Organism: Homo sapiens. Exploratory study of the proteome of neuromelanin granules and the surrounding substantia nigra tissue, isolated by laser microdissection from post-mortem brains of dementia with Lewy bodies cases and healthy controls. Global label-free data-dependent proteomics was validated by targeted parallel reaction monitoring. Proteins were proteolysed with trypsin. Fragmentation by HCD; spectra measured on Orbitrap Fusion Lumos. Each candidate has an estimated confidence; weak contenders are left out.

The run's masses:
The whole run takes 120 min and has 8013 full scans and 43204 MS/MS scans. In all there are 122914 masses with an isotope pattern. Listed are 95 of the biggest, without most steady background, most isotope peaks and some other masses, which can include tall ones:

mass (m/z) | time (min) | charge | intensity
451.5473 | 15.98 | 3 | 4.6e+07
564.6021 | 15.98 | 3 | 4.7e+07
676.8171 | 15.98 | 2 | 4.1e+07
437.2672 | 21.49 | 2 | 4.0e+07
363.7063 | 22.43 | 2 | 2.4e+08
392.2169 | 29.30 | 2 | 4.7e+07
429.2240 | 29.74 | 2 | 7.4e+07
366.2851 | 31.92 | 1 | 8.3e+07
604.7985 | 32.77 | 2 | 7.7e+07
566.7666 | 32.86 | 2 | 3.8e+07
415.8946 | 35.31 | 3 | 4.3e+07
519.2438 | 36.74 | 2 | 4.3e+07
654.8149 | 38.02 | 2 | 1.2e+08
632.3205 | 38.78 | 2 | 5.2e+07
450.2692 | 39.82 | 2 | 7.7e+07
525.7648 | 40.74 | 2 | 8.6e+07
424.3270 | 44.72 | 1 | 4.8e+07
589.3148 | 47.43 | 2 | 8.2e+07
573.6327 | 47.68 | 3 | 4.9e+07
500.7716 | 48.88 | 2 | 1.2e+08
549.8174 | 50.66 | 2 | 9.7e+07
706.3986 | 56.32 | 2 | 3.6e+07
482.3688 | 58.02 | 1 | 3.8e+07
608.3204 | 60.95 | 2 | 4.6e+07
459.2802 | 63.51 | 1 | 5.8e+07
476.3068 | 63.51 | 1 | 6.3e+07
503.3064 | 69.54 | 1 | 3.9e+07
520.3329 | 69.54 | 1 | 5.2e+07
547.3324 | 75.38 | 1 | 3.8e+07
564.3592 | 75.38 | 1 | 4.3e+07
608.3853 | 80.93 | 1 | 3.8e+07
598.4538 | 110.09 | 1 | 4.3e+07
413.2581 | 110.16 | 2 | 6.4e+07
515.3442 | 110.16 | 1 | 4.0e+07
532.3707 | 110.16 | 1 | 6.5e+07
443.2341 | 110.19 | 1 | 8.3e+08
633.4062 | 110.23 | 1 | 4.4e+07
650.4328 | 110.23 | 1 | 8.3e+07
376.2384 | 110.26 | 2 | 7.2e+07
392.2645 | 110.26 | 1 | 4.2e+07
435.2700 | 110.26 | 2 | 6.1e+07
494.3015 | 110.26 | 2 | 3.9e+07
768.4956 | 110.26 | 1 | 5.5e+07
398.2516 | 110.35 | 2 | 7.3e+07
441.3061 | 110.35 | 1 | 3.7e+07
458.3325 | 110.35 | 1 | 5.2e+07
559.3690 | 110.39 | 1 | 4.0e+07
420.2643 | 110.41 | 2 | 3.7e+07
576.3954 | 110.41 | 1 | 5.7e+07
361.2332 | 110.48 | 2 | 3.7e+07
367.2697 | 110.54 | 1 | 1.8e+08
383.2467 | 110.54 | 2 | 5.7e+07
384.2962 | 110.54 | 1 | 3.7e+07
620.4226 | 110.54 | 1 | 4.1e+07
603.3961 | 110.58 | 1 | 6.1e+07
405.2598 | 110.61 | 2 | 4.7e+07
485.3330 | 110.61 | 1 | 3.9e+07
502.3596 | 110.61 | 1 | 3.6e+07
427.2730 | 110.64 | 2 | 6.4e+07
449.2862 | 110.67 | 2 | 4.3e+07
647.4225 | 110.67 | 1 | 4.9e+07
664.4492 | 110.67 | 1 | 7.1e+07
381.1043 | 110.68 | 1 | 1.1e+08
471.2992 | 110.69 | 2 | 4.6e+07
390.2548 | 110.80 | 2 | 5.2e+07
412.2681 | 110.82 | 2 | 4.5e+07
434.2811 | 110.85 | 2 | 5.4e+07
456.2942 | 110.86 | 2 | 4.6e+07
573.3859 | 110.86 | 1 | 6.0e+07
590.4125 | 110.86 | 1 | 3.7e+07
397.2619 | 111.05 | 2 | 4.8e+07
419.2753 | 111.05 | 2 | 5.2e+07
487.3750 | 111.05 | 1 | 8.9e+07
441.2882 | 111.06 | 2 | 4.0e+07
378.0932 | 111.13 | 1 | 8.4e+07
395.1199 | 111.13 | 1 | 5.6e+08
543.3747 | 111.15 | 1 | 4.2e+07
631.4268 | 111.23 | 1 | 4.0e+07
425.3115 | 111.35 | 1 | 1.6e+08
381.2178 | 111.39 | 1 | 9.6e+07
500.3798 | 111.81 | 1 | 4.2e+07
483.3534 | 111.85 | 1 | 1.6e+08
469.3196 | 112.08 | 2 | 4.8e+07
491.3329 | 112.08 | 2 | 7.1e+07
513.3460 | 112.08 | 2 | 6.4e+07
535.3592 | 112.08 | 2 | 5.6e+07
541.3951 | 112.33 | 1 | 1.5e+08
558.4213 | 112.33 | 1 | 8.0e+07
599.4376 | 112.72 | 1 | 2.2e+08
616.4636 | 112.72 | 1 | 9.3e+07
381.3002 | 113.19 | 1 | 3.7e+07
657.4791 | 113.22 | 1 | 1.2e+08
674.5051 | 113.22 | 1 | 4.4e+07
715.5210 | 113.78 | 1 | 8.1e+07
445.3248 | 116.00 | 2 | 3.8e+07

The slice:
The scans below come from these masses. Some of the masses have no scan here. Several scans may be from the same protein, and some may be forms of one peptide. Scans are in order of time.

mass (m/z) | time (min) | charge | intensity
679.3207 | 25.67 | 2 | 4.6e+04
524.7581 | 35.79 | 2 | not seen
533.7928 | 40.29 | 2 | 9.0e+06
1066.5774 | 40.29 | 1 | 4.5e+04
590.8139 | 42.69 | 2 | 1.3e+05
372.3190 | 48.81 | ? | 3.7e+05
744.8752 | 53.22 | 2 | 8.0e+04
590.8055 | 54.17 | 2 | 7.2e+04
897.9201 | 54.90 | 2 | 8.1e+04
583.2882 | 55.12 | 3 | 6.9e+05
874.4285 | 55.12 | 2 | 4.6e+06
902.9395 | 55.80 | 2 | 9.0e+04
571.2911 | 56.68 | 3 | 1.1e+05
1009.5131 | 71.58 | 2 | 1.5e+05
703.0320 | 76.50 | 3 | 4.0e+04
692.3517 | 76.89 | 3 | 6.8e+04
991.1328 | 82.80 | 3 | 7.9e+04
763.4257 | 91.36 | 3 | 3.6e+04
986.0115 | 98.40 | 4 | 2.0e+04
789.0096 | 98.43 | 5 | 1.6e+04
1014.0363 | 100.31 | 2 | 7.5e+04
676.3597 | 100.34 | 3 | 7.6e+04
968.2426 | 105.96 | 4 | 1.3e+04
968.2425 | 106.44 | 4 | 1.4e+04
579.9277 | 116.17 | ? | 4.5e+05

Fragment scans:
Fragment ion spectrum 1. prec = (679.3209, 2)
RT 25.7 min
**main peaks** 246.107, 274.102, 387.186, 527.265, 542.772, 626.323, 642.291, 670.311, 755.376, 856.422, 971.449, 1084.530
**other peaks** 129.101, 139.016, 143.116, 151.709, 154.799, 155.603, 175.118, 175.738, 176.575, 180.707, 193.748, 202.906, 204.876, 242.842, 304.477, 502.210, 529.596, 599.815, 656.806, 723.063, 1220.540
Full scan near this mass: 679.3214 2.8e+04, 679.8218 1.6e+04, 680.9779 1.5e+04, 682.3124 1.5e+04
Leading candidate: (+57.02)-SELDTIDSQHR
Probability correct: 0.55
Runners-up: SE(+57.02)LDTIDSQHR 0.15
The site of the modification is ambiguous.
Protein: Excitatory amino acid transporter 2 (SLC1A2, P43004), if the peptide is right
Peak identities, taking the likeliest candidate: 175.118 = y1, 527.265 = y4, 642.291 = y5, 755.376 = y6, 856.422 = y7, 971.449 = y8, 1084.530 = y9, 542.772 = y9^2+, 274.102 = b2, 387.186 = b3, 502.210 = b4, 246.107 = a2, 670.311 = precursor-H2O^2+

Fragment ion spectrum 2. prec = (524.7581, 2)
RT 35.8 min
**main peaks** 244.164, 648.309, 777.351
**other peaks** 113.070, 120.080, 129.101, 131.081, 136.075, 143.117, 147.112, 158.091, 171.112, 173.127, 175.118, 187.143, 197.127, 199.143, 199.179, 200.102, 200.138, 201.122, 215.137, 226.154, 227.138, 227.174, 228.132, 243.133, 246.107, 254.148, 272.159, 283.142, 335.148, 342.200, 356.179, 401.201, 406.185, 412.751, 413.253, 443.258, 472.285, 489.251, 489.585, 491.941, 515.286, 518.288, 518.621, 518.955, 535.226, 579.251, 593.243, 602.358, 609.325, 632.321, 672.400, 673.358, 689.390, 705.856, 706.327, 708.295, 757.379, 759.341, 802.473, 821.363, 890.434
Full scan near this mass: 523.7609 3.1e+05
Leading candidate: (+57.02)-TLEIEAC(+57.02)R
Probability correct: 0.80
Protein: Neurofilament light polypeptide (NEFL, P07196), if the peptide is right
Peak identities: 175.118 = y1, 335.148 = y2, 406.185 = y3, 535.226 = y4, 648.309 = y5, 777.351 = y6, 890.434 = y7, 272.159 = b2, 401.201 = b3, 158.091 = y1-NH3, 759.341 = y6-H2O, 254.148 = b2-H2O, 131.081 = a1, 244.164 = a2, 215.137 = internal LE-CO, 243.133 = internal LE

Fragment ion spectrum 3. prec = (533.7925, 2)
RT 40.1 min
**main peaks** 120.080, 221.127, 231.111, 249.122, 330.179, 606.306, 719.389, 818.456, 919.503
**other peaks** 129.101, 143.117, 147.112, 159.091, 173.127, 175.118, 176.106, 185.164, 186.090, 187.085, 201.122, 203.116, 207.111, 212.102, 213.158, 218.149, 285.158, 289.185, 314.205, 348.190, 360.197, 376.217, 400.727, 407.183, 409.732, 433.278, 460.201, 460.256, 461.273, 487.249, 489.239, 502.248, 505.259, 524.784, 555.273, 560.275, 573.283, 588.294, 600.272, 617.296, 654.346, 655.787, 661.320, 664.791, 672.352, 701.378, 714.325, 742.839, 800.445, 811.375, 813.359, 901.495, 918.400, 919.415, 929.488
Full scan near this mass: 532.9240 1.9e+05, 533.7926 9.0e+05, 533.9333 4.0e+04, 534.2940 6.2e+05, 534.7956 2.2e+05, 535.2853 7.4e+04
Leading candidate: FTVLTESAAK
Probability correct: 0.99
Protein: Neurofilament light polypeptide (NEFL, P07196)
Peak identities: 147.112 = y1, 218.149 = y2, 289.185 = y3, 376.217 = y4, 505.259 = y5, 606.306 = y6, 719.389 = y7, 360.197 = y7^2+, 818.456 = y8, 409.732 = y8^2+, 919.503 = y9, 460.256 = y9^2+, 249.122 = b2, 348.190 = b3, 461.273 = b4, 129.101 = y1-H2O, 201.122 = y2-NH3, 487.249 = y5-H2O, 588.294 = y6-H2O, 701.378 = y7-H2O, 800.445 = y8-H2O, 400.727 = y8-H2O^2+, 901.495 = y9-H2O, 231.111 = b2-H2O, 330.179 = b3-H2O, 221.127 = a2, 433.278 = a4, 524.784 = precursor-H2O^2+, 185.164 = internal VL-CO, 213.158 = internal VL, 314.205 = internal TVL, 120.080 = immonium F

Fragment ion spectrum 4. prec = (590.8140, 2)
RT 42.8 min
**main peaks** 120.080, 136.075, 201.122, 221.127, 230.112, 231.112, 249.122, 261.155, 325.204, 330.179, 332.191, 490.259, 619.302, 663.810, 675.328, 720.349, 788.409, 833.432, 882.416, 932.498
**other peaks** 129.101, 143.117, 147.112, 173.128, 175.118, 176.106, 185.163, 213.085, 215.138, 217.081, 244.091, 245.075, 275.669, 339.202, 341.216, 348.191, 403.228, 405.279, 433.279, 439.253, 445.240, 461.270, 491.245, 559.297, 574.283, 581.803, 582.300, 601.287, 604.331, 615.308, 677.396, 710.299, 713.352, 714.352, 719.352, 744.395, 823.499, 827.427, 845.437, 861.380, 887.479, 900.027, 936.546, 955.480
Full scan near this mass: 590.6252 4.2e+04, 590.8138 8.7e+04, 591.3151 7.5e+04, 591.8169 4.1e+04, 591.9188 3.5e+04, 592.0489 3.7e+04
Against scan 3, the neutral mass is about 114.04 Da heavier. The peaks in common include that scan's b2, b3 and b4. Moved by the same mass: that scan's y1 to 261.155 (y2 here), y2 to 332.191 (y3 here), y3 to 403.228 (y4 here), y4 to 490.259 (y5 here), y5 to 619.302 (y6 here).
Leading candidate: FTVLTESAAKN
Probability correct: 0.99
Protein: Neurofilament light polypeptide (NEFL, P07196)
Peak identities: 261.155 = y2, 332.191 = y3, 403.228 = y4, 490.259 = y5, 619.302 = y6, 720.349 = y7, 833.432 = y8, 932.498 = y9, 249.122 = b2, 348.191 = b3, 461.270 = b4, 601.287 = y6-H2O, 231.112 = b2-H2O, 330.179 = b3-H2O, 221.127 = a2, 433.279 = a4, 581.803 = precursor-H2O^2+, 582.300 = precursor-NH3^2+, 173.128 = internal TV-CO, 201.122 = internal TV, 215.138 = internal LT, 217.081 = internal ES, 230.112 = internal SAA, 120.080 = immonium F

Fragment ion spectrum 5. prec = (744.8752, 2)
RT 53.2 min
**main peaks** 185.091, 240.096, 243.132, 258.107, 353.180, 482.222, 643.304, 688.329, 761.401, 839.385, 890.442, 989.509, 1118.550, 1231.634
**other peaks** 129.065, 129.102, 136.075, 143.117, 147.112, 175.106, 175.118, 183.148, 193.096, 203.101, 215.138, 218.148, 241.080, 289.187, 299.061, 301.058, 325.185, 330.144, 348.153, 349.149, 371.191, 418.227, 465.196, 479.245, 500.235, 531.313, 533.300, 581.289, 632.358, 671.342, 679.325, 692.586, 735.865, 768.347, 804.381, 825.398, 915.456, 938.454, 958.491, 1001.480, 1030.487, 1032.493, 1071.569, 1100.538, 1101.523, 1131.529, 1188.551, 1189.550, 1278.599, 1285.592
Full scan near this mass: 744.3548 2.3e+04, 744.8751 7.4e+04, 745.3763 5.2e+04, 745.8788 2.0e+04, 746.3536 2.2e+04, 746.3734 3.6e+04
Leading candidate: EQIEVEETIEAAK
Probability correct: 0.99
Protein: Neurofilament light polypeptide (NEFL, P07196)
Peak identities: 147.112 = y1, 218.148 = y2, 289.187 = y3, 418.227 = y4, 531.313 = y5, 632.358 = y6, 761.401 = y7, 890.442 = y8, 989.509 = y9, 1118.550 = y10, 1231.634 = y11, 258.107 = b2, 371.191 = b3, 500.235 = b4, 129.102 = y1-H2O, 1100.538 = y10-H2O, 1101.523 = y10-NH3, 671.342 = y12-H2O^2+, 240.096 = b2-H2O, 241.080 = b2-NH3, 353.180 = b3-H2O, 482.222 = b4-H2O, 581.289 = b5-H2O, 735.865 = precursor-H2O^2+, 215.138 = internal TI, 243.132 = internal IE

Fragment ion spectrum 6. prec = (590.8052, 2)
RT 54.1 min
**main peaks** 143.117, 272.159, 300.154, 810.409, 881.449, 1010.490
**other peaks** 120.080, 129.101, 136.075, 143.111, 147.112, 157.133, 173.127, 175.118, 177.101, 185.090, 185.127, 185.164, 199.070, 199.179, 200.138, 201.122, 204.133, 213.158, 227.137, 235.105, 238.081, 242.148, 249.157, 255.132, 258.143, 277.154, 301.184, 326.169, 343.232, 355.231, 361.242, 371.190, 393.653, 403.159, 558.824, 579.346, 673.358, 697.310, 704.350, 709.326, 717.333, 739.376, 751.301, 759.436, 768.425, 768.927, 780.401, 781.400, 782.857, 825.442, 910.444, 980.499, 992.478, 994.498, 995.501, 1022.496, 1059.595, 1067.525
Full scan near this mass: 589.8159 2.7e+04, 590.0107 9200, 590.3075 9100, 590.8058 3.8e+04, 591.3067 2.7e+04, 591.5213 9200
Leading candidate: (+57.02)-IEAAC(+57.02)FATIK
Probability correct: 0.75
Protein: Isocitrate dehydrogenase [NAD] subunit alpha, mitochondrial (IDH3A, P50213), if the peptide is right
Peak identities: 147.112 = y1, 361.242 = y3, 579.346 = y5, 739.376 = y6, 810.409 = y7, 881.449 = y8, 1010.490 = y9, 300.154 = b2, 371.190 = b3, 129.101 = y1-H2O, 343.232 = y3-H2O, 992.478 = y9-H2O, 143.117 = a1, 272.159 = a2, 120.080 = immonium F

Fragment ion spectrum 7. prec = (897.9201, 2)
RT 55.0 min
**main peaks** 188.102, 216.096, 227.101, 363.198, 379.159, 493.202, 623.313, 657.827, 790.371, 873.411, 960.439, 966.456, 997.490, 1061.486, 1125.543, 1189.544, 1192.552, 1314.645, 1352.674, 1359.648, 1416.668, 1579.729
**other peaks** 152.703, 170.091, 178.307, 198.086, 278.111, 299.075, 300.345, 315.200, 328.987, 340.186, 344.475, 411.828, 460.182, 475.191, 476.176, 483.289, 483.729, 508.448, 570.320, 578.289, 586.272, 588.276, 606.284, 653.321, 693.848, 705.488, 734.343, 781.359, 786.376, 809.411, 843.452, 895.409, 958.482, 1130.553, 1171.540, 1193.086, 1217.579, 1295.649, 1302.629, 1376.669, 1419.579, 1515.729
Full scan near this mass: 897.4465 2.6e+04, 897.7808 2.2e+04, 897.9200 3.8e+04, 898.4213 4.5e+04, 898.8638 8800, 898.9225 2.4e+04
Leading candidate: (+57.02)-SAYGGLQTSSYLM(+15.99)STR
Probability correct: 0.60
Protein: Neurofilament light polypeptide (NEFL, P07196), if the peptide is right
Peak identities: 363.198 = y3, 623.313 = y5, 786.376 = y6, 873.411 = y7, 960.439 = y8, 1061.486 = y9, 1189.544 = y10, 1302.629 = y11, 1359.648 = y12, 1416.668 = y13, 1579.729 = y14, 790.371 = y14^2+, 216.096 = b2, 379.159 = b3, 493.202 = b5, 606.284 = b6, 734.343 = b7, 809.411 = y7-CH4SO, 997.490 = y9-CH4SO, 1125.543 = y10-CH4SO, 1171.540 = y10-H2O, 586.272 = y10-H2O^2+, 1295.649 = y12-CH4SO, 1352.674 = y13-CH4SO, 1515.729 = y14-CH4SO, 781.359 = y14-H2O^2+, 198.086 = b2-H2O, 475.191 = b5-H2O, 588.276 = b6-H2O, 188.102 = a2, 578.289 = a6, 278.111 = internal YGG

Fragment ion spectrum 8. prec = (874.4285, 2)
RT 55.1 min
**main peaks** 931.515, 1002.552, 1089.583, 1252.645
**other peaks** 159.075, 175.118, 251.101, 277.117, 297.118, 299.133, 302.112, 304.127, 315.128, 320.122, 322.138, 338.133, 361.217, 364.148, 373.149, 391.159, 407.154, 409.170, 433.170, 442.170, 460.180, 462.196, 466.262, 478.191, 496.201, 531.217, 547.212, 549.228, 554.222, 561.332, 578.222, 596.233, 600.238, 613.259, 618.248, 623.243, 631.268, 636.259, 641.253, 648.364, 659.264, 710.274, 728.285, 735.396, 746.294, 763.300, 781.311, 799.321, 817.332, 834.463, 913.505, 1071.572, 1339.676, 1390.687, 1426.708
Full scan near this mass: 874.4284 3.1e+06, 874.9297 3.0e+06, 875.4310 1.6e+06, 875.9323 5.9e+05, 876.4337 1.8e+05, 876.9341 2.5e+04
Leading candidate: SAYSSYSAPVSSSLSVR
Probability correct: 0.99
Protein: Neurofilament light polypeptide (NEFL, P07196)
Peak identities: 175.118 = y1, 361.217 = y3, 561.332 = y5, 648.364 = y6, 735.396 = y7, 834.463 = y8, 931.515 = y9, 466.262 = y9^2+, 1002.552 = y10, 1089.583 = y11, 1252.645 = y12, 1339.676 = y13, 1426.708 = y14, 159.075 = b2, 322.138 = b3, 409.170 = b4, 496.201 = b5, 659.264 = b6, 746.294 = b7, 817.332 = b8, 913.505 = y9-H2O, 1071.572 = y11-H2O, 304.127 = b3-H2O, 391.159 = b4-H2O, 478.191 = b5-H2O, 641.253 = b6-H2O, 728.285 = b7-H2O, 799.321 = b8-H2O, 631.268 = a6, 251.101 = internal YS, 320.122 = internal YSS-H2O, 338.133 = internal YSS

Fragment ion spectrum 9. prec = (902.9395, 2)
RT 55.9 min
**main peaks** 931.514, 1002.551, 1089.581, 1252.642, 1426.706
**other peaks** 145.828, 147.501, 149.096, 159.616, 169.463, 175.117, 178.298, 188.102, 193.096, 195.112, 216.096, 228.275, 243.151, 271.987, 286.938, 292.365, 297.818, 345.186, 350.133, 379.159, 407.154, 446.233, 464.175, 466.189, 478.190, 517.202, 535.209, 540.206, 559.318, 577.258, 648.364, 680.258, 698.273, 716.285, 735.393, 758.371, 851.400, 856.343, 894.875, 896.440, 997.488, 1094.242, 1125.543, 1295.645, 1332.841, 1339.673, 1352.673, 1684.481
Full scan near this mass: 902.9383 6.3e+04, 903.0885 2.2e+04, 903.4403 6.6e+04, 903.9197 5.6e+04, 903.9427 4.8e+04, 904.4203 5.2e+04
Compared with scan 8, this peptide measures about 57.02 Da heavier. The peaks in common include scan 8's y6, y7, y9, y10, y11, y12, y13 and y14. Shifted by that mass: that scan's b2 to 216.096, b3 to 379.159, b4 to 466.189, b6 to 716.285.
Leading candidate: (+57.02)-SAYSSYSAPVSSSLSVR
Probability correct: 0.70
Protein: Neurofilament light polypeptide (NEFL, P07196), if the peptide is right
Peak identities: 175.117 = y1, 648.364 = y6, 735.393 = y7, 931.514 = y9, 1002.551 = y10, 1089.581 = y11, 1252.642 = y12, 1339.673 = y13, 1426.706 = y14, 216.096 = b2, 379.159 = b3, 466.189 = b4, 716.285 = b6, 535.209 = b5-H2O, 698.273 = b6-H2O, 856.343 = b8-H2O, 188.102 = a2

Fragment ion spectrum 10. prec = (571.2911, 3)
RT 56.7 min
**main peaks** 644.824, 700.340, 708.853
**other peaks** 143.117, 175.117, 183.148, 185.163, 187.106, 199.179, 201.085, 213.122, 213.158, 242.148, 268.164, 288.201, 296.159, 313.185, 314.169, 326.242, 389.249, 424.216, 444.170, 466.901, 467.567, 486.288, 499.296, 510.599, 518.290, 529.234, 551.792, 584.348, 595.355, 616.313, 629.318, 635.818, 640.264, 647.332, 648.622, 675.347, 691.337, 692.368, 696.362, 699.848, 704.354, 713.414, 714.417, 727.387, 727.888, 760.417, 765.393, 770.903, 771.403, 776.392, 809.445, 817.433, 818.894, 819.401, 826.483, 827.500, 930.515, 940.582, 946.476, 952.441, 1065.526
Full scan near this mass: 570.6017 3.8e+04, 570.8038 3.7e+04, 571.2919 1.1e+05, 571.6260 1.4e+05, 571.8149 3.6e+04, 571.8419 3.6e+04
Leading candidate: (-17.03)-QALQGEREGLEETLR
Probability correct: 0.99
Protein: Neurofilament light polypeptide (NEFL, P07196)
Peak identities: 175.117 = y1, 288.201 = y2, 389.249 = y3, 518.290 = y4, 647.332 = y5, 760.417 = y6, 817.433 = y7, 946.476 = y8, 551.792 = y9^2+, 616.313 = y10^2+, 644.824 = y11^2+, 708.853 = y12^2+, 765.393 = y13^2+, 510.599 = y13^3+, 296.159 = b3, 424.216 = b4, 952.441 = b9, 1065.526 = b10, 629.318 = y5-H2O, 635.818 = y11-H2O^2+, 699.848 = y12-H2O^2+, 700.340 = y12-NH3^2+, 268.164 = a3, 242.148 = internal LQ, 313.185 = internal ALQ

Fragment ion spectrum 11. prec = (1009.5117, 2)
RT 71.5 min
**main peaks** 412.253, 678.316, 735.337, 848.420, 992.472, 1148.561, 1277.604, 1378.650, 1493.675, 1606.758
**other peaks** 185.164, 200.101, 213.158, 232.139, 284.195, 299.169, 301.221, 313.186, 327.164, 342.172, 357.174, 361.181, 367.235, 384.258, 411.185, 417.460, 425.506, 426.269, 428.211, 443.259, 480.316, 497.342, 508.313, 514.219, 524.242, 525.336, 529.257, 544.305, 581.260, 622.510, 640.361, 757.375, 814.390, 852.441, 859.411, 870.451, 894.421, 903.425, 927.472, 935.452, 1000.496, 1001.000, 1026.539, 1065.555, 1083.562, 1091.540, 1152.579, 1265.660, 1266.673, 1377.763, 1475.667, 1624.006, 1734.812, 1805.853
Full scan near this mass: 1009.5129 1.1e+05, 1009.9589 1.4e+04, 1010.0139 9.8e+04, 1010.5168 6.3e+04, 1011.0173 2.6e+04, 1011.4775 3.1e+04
Leading candidate: LVAQLDTEGVGSLGPGYEGR
Probability correct: 0.99
Protein: Immunoglobulin superfamily member 8 (IGSF8, Q969P0)
Peak identities: 232.139 = y2, 361.181 = y3, 524.242 = y4, 581.260 = y5, 678.316 = y6, 735.337 = y7, 848.420 = y8, 935.452 = y9, 992.472 = y10, 1091.540 = y11, 1148.561 = y12, 1277.604 = y13, 1378.650 = y14, 1493.675 = y15, 1606.758 = y16, 1734.812 = y17, 1805.853 = y18, 903.425 = y18^2+, 213.158 = b2, 284.195 = b3, 412.253 = b4, 525.336 = b5, 640.361 = b6, 870.451 = b8, 927.472 = b9, 1026.539 = b10, 1083.562 = b11, 1475.667 = y15-H2O, 894.421 = y18-H2O^2+, 508.313 = b5-NH3, 852.441 = b8-H2O, 1065.555 = b11-H2O, 1152.579 = b12-H2O, 1265.660 = b13-H2O, 185.164 = a2, 384.258 = a4, 497.342 = a5, 1000.496 = precursor-H2O^2+, 1001.000 = precursor-NH3^2+, 200.101 = internal AQ, 299.169 = internal VAQ, 313.186 = internal AQL, 357.174 = internal QLD, 428.211 = internal AQLD, 1266.673 = b13-H2O iso1

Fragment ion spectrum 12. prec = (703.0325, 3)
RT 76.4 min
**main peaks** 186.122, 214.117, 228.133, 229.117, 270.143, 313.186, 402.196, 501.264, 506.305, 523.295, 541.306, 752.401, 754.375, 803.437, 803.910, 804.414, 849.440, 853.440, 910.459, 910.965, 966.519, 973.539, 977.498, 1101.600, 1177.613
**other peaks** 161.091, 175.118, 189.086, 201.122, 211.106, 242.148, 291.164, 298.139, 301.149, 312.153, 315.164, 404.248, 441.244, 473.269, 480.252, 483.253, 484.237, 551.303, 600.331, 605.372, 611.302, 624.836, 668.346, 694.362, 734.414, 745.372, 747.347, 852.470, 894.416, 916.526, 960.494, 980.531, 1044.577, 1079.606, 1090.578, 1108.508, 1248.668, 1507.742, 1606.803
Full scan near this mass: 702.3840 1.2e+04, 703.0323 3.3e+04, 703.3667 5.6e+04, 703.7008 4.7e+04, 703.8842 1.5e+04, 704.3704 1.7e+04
Leading candidate: none found

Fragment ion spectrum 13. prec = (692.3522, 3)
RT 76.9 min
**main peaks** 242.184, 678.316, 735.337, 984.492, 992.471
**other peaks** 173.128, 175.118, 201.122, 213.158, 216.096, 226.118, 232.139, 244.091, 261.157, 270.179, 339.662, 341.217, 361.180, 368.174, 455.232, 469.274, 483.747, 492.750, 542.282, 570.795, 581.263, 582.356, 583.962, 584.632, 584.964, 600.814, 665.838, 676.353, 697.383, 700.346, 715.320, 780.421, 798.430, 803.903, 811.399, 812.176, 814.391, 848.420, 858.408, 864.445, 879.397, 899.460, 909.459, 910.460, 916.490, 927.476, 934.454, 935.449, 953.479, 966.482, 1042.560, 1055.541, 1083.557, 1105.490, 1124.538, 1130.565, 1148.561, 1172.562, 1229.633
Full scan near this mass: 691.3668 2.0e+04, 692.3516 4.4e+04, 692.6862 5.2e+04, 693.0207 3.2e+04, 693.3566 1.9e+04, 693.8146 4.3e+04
Compared with scan 11, the neutral mass is about 57.03 Da heavier. Shared peaks include that scan's y3, y5, y6, y7, y8, y9, y10 and y12. Moved by the same mass: that scan's b2 to 270.179, b3 to 341.217, b4 to 469.274, b5 to 582.356, b6 to 697.383.
Leading candidate: (+57.02)-LVAQLDTEGVGSLGPGYEGR
Probability correct: 0.60
Protein: Immunoglobulin superfamily member 8 (IGSF8, Q969P0), if the peptide is right
Peak identities: 175.118 = y1, 232.139 = y2, 361.180 = y3, 581.263 = y5, 678.316 = y6, 339.662 = y6^2+, 735.337 = y7, 368.174 = y7^2+, 848.420 = y8, 935.449 = y9, 992.471 = y10, 1148.561 = y12, 270.179 = b2, 341.217 = b3, 469.274 = b4, 582.356 = b5, 697.383 = b6, 798.430 = b7, 927.476 = b8, 984.492 = b9, 1083.557 = b10, 780.421 = b7-H2O, 909.459 = b8-H2O, 966.482 = b9-H2O, 242.184 = a2, 173.128 = internal SL-CO, 201.122 = internal SL, 910.460 = b8-H2O iso1

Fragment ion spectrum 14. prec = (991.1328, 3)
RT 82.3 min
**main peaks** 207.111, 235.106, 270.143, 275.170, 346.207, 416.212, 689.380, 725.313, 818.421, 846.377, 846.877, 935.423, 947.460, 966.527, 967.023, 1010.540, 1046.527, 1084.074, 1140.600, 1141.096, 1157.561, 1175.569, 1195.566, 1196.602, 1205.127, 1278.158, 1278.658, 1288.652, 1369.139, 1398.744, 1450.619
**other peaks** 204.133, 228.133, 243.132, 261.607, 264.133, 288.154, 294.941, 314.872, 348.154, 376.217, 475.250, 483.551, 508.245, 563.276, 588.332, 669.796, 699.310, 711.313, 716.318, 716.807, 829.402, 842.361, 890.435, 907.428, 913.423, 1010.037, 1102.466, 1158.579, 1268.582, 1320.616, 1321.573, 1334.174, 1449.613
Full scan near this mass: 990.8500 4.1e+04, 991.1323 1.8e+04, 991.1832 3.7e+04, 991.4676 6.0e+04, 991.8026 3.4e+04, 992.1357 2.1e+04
Leading candidate: unknown

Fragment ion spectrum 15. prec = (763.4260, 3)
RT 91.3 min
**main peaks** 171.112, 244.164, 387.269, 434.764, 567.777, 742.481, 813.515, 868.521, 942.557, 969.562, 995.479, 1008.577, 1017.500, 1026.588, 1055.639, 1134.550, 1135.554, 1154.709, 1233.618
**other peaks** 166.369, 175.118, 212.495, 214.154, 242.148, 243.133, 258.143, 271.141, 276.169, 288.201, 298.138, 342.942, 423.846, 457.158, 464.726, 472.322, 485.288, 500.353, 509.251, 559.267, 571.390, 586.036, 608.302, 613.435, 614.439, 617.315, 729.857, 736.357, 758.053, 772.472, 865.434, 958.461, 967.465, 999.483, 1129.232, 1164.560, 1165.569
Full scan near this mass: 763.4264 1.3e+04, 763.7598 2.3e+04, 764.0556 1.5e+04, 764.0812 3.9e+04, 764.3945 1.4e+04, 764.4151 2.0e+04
Leading candidate: VHELEQQNK(+27.99)VLEAELLVLR
Probability correct: 0.90
Protein: Neurofilament light polypeptide (NEFL, P07196)
Peak identities: 175.118 = y1, 288.201 = y2, 387.269 = y3, 500.353 = y4, 613.435 = y5, 742.481 = y6, 813.515 = y7, 942.557 = y8, 1055.639 = y9, 1154.709 = y10, 608.302 = b5, 736.357 = b6, 1134.550 = b9, 567.777 = b9^2+, 1233.618 = b10, 617.315 = b10^2+, 559.267 = b9-NH3^2+, 729.857 = b12-NH3^2+, 243.133 = internal EL, 271.141 = internal NK(+27.99), 1135.554 = b9 iso1

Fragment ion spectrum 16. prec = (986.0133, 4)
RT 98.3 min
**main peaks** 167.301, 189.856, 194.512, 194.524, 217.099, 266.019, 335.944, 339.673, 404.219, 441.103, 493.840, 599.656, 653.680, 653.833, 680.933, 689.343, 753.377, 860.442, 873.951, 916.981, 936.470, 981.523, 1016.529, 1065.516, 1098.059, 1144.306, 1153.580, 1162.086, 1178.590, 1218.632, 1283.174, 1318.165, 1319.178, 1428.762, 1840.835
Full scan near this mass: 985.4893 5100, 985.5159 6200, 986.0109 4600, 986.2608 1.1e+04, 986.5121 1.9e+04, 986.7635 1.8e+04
Leading candidate: KVHEEEIAELQAQIQYAQISVEM(+15.99)DVTKPDLSAALK
Probability correct: 0.90
Protein: Neurofilament light polypeptide (NEFL, P07196)
Peak identities: 860.442 = y16^2+, 916.981 = y17^2+, 1016.529 = y19^2+, 1098.059 = y20^2+, 1162.086 = y21^2+, 1218.632 = y22^2+, 1318.165 = y24^2+, 936.470 = b8, 1065.516 = b9, 1178.590 = b10, 653.833 = b11^2+, 689.343 = b12^2+, 753.377 = b13^2+, 873.951 = b15^2+, 1153.580 = y21-NH3^2+

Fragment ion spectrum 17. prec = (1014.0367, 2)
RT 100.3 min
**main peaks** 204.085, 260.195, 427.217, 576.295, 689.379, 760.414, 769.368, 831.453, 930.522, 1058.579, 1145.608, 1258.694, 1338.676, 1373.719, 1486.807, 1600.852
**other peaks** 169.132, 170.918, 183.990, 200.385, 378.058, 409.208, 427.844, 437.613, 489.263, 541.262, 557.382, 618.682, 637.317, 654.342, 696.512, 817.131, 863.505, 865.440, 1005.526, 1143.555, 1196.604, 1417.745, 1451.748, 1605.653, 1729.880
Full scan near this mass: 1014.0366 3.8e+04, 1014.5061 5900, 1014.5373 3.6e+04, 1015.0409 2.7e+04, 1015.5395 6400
Leading candidate: PSLENLDLSQVAAISNDLK
Probability correct: 0.99
Protein: Neurofilament light polypeptide (NEFL, P07196)
Peak identities: 260.195 = y2, 489.263 = y4, 576.295 = y5, 689.379 = y6, 760.414 = y7, 831.453 = y8, 930.522 = y9, 1058.579 = y10, 1145.608 = y11, 1258.694 = y12, 1373.719 = y13, 1486.807 = y14, 1600.852 = y15, 1729.880 = y16, 865.440 = y16^2+, 427.217 = b4, 541.262 = b5, 654.342 = b6, 769.368 = b7, 1196.604 = b11, 1338.676 = b13, 409.208 = b4-H2O, 637.317 = b6-NH3, 1005.526 = precursor-NH3^2+

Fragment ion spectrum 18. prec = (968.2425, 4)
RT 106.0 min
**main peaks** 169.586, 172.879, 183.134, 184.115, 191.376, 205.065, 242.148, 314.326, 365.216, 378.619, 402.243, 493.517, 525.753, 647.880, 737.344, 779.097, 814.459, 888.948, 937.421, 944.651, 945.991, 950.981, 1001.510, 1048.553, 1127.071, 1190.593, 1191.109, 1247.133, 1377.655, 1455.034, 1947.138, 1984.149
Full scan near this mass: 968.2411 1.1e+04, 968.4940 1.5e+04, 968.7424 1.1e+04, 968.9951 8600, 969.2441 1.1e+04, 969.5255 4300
Leading candidate: VHEEEIAELQAQIQYAQISVEM(+15.99)DVTK(+57.02)PDLSAALK
Probability correct: 0.15
Runners-up: VHEEEIAELQAQIQYAQISVEM(+15.99)D(+57.02)VTKPDLSAALK 0.10; VHEEEIAELQAQIQYAQISVE(+57.02)M(+15.99)DVTKPDLSAALK 0.10
The site of the modification is ambiguous.
Protein: Neurofilament light polypeptide (NEFL, P07196), if the peptide is right
Peak identities, taking the likeliest candidate: 814.459 = y8, 888.948 = y16^2+, 1190.593 = y21^2+, 1247.133 = y22^2+, 737.344 = b6, 937.421 = b8, 525.753 = b9^2+, 1377.655 = b12

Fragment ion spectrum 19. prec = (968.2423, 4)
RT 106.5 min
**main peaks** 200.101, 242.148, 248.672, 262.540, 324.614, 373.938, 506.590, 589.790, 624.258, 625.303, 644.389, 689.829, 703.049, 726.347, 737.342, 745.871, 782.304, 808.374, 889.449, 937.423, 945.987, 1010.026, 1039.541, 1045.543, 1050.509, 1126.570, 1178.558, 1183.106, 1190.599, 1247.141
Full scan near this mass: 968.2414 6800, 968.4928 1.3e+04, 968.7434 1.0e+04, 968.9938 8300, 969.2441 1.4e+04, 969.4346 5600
Leading candidate: VHEEEIAELQAQIQYAQISVEM(+15.99)DVTK(+57.02)PDLSAALK
Probability correct: 0.10
Runners-up: VHEEEIAELQAQIQYAQISVEM(+15.99)DVTKPD(+57.02)LSAALK 0.10; VHEEEIAELQAQIQYAQISVEM(+15.99)D(+57.02)VTKPDLSAALK 0.10; VHEEEIAELQAQIQYAQISVE(+57.02)M(+15.99)DVTKPDLSAALK 0.10
The site of the modification is ambiguous.
Protein: Neurofilament light polypeptide (NEFL, P07196), if the peptide is right
Peak identities, taking the likeliest candidate: 1126.570 = y20^2+, 1190.599 = y21^2+, 1247.141 = y22^2+, 624.258 = b5, 737.342 = b6, 808.374 = b7, 937.423 = b8, 1050.509 = b9, 1178.558 = b10, 589.790 = b10^2+, 625.303 = b11^2+, 745.871 = b13^2+, 200.101 = internal QA, 242.148 = internal LQ

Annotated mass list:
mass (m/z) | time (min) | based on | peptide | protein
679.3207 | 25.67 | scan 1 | (+57.02)-SELDTIDSQHR (uncertain) | SLC1A2, if the peptide is right
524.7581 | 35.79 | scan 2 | (+57.02)-TLEIEAC(+57.02)R (uncertain) | NEFL, if the peptide is right
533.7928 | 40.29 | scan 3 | FTVLTESAAK | NEFL
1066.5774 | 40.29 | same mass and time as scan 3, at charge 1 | FTVLTESAAK | NEFL
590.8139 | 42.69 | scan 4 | FTVLTESAAKN | NEFL
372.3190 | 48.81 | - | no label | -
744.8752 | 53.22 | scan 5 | EQIEVEETIEAAK | NEFL
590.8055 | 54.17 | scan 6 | (+57.02)-IEAAC(+57.02)FATIK (uncertain) | IDH3A, if the peptide is right
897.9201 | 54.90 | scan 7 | (+57.02)-SAYGGLQTSSYLM(+15.99)STR (uncertain) | NEFL, if the peptide is right
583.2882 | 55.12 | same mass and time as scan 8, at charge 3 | SAYSSYSAPVSSSLSVR | NEFL
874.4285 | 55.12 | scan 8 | SAYSSYSAPVSSSLSVR | NEFL
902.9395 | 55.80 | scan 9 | (+57.02)-SAYSSYSAPVSSSLSVR (uncertain) | NEFL, if the peptide is right
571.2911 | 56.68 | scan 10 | (-17.03)-QALQGEREGLEETLR | NEFL
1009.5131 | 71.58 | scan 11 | LVAQLDTEGVGSLGPGYEGR | IGSF8
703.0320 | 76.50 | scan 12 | no label | -
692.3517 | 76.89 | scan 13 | (+57.02)-LVAQLDTEGVGSLGPGYEGR (uncertain) | IGSF8, if the peptide is right
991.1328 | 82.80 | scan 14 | no label | -
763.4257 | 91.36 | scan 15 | VHELEQQNK(+27.99)VLEAELLVLR | NEFL
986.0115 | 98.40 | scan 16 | KVHEEEIAELQAQIQYAQISVEM(+15.99)DVTKPDLSAALK | NEFL
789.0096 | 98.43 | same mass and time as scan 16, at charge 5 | KVHEEEIAELQAQIQYAQISVEM(+15.99)DVTKPDLSAALK | NEFL
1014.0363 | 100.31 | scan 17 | PSLENLDLSQVAAISNDLK | NEFL
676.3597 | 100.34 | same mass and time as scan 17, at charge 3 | PSLENLDLSQVAAISNDLK | NEFL
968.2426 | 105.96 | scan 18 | VHEEEIAELQAQIQYAQISVEM(+15.99)DVTK(+57.02)PDLSAALK (only a guess) | NEFL, if the peptide is right
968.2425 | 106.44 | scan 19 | VHEEEIAELQAQIQYAQISVEM(+15.99)DVTK(+57.02)PDLSAALK (only a guess) | NEFL, if the peptide is right
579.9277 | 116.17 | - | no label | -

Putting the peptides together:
- Scans 3, 4, 5, 8, 10, 15, 16 and 17: 8 peptides of Neurofilament light polypeptide (NEFL, P07196). These scans cover residues 38-54, 66-84, 108-126, 158-172, 225-259, 284-294 and 450-462 of its 543 residues. Scans 2, 7, 9, 18 and 19 may belong here too.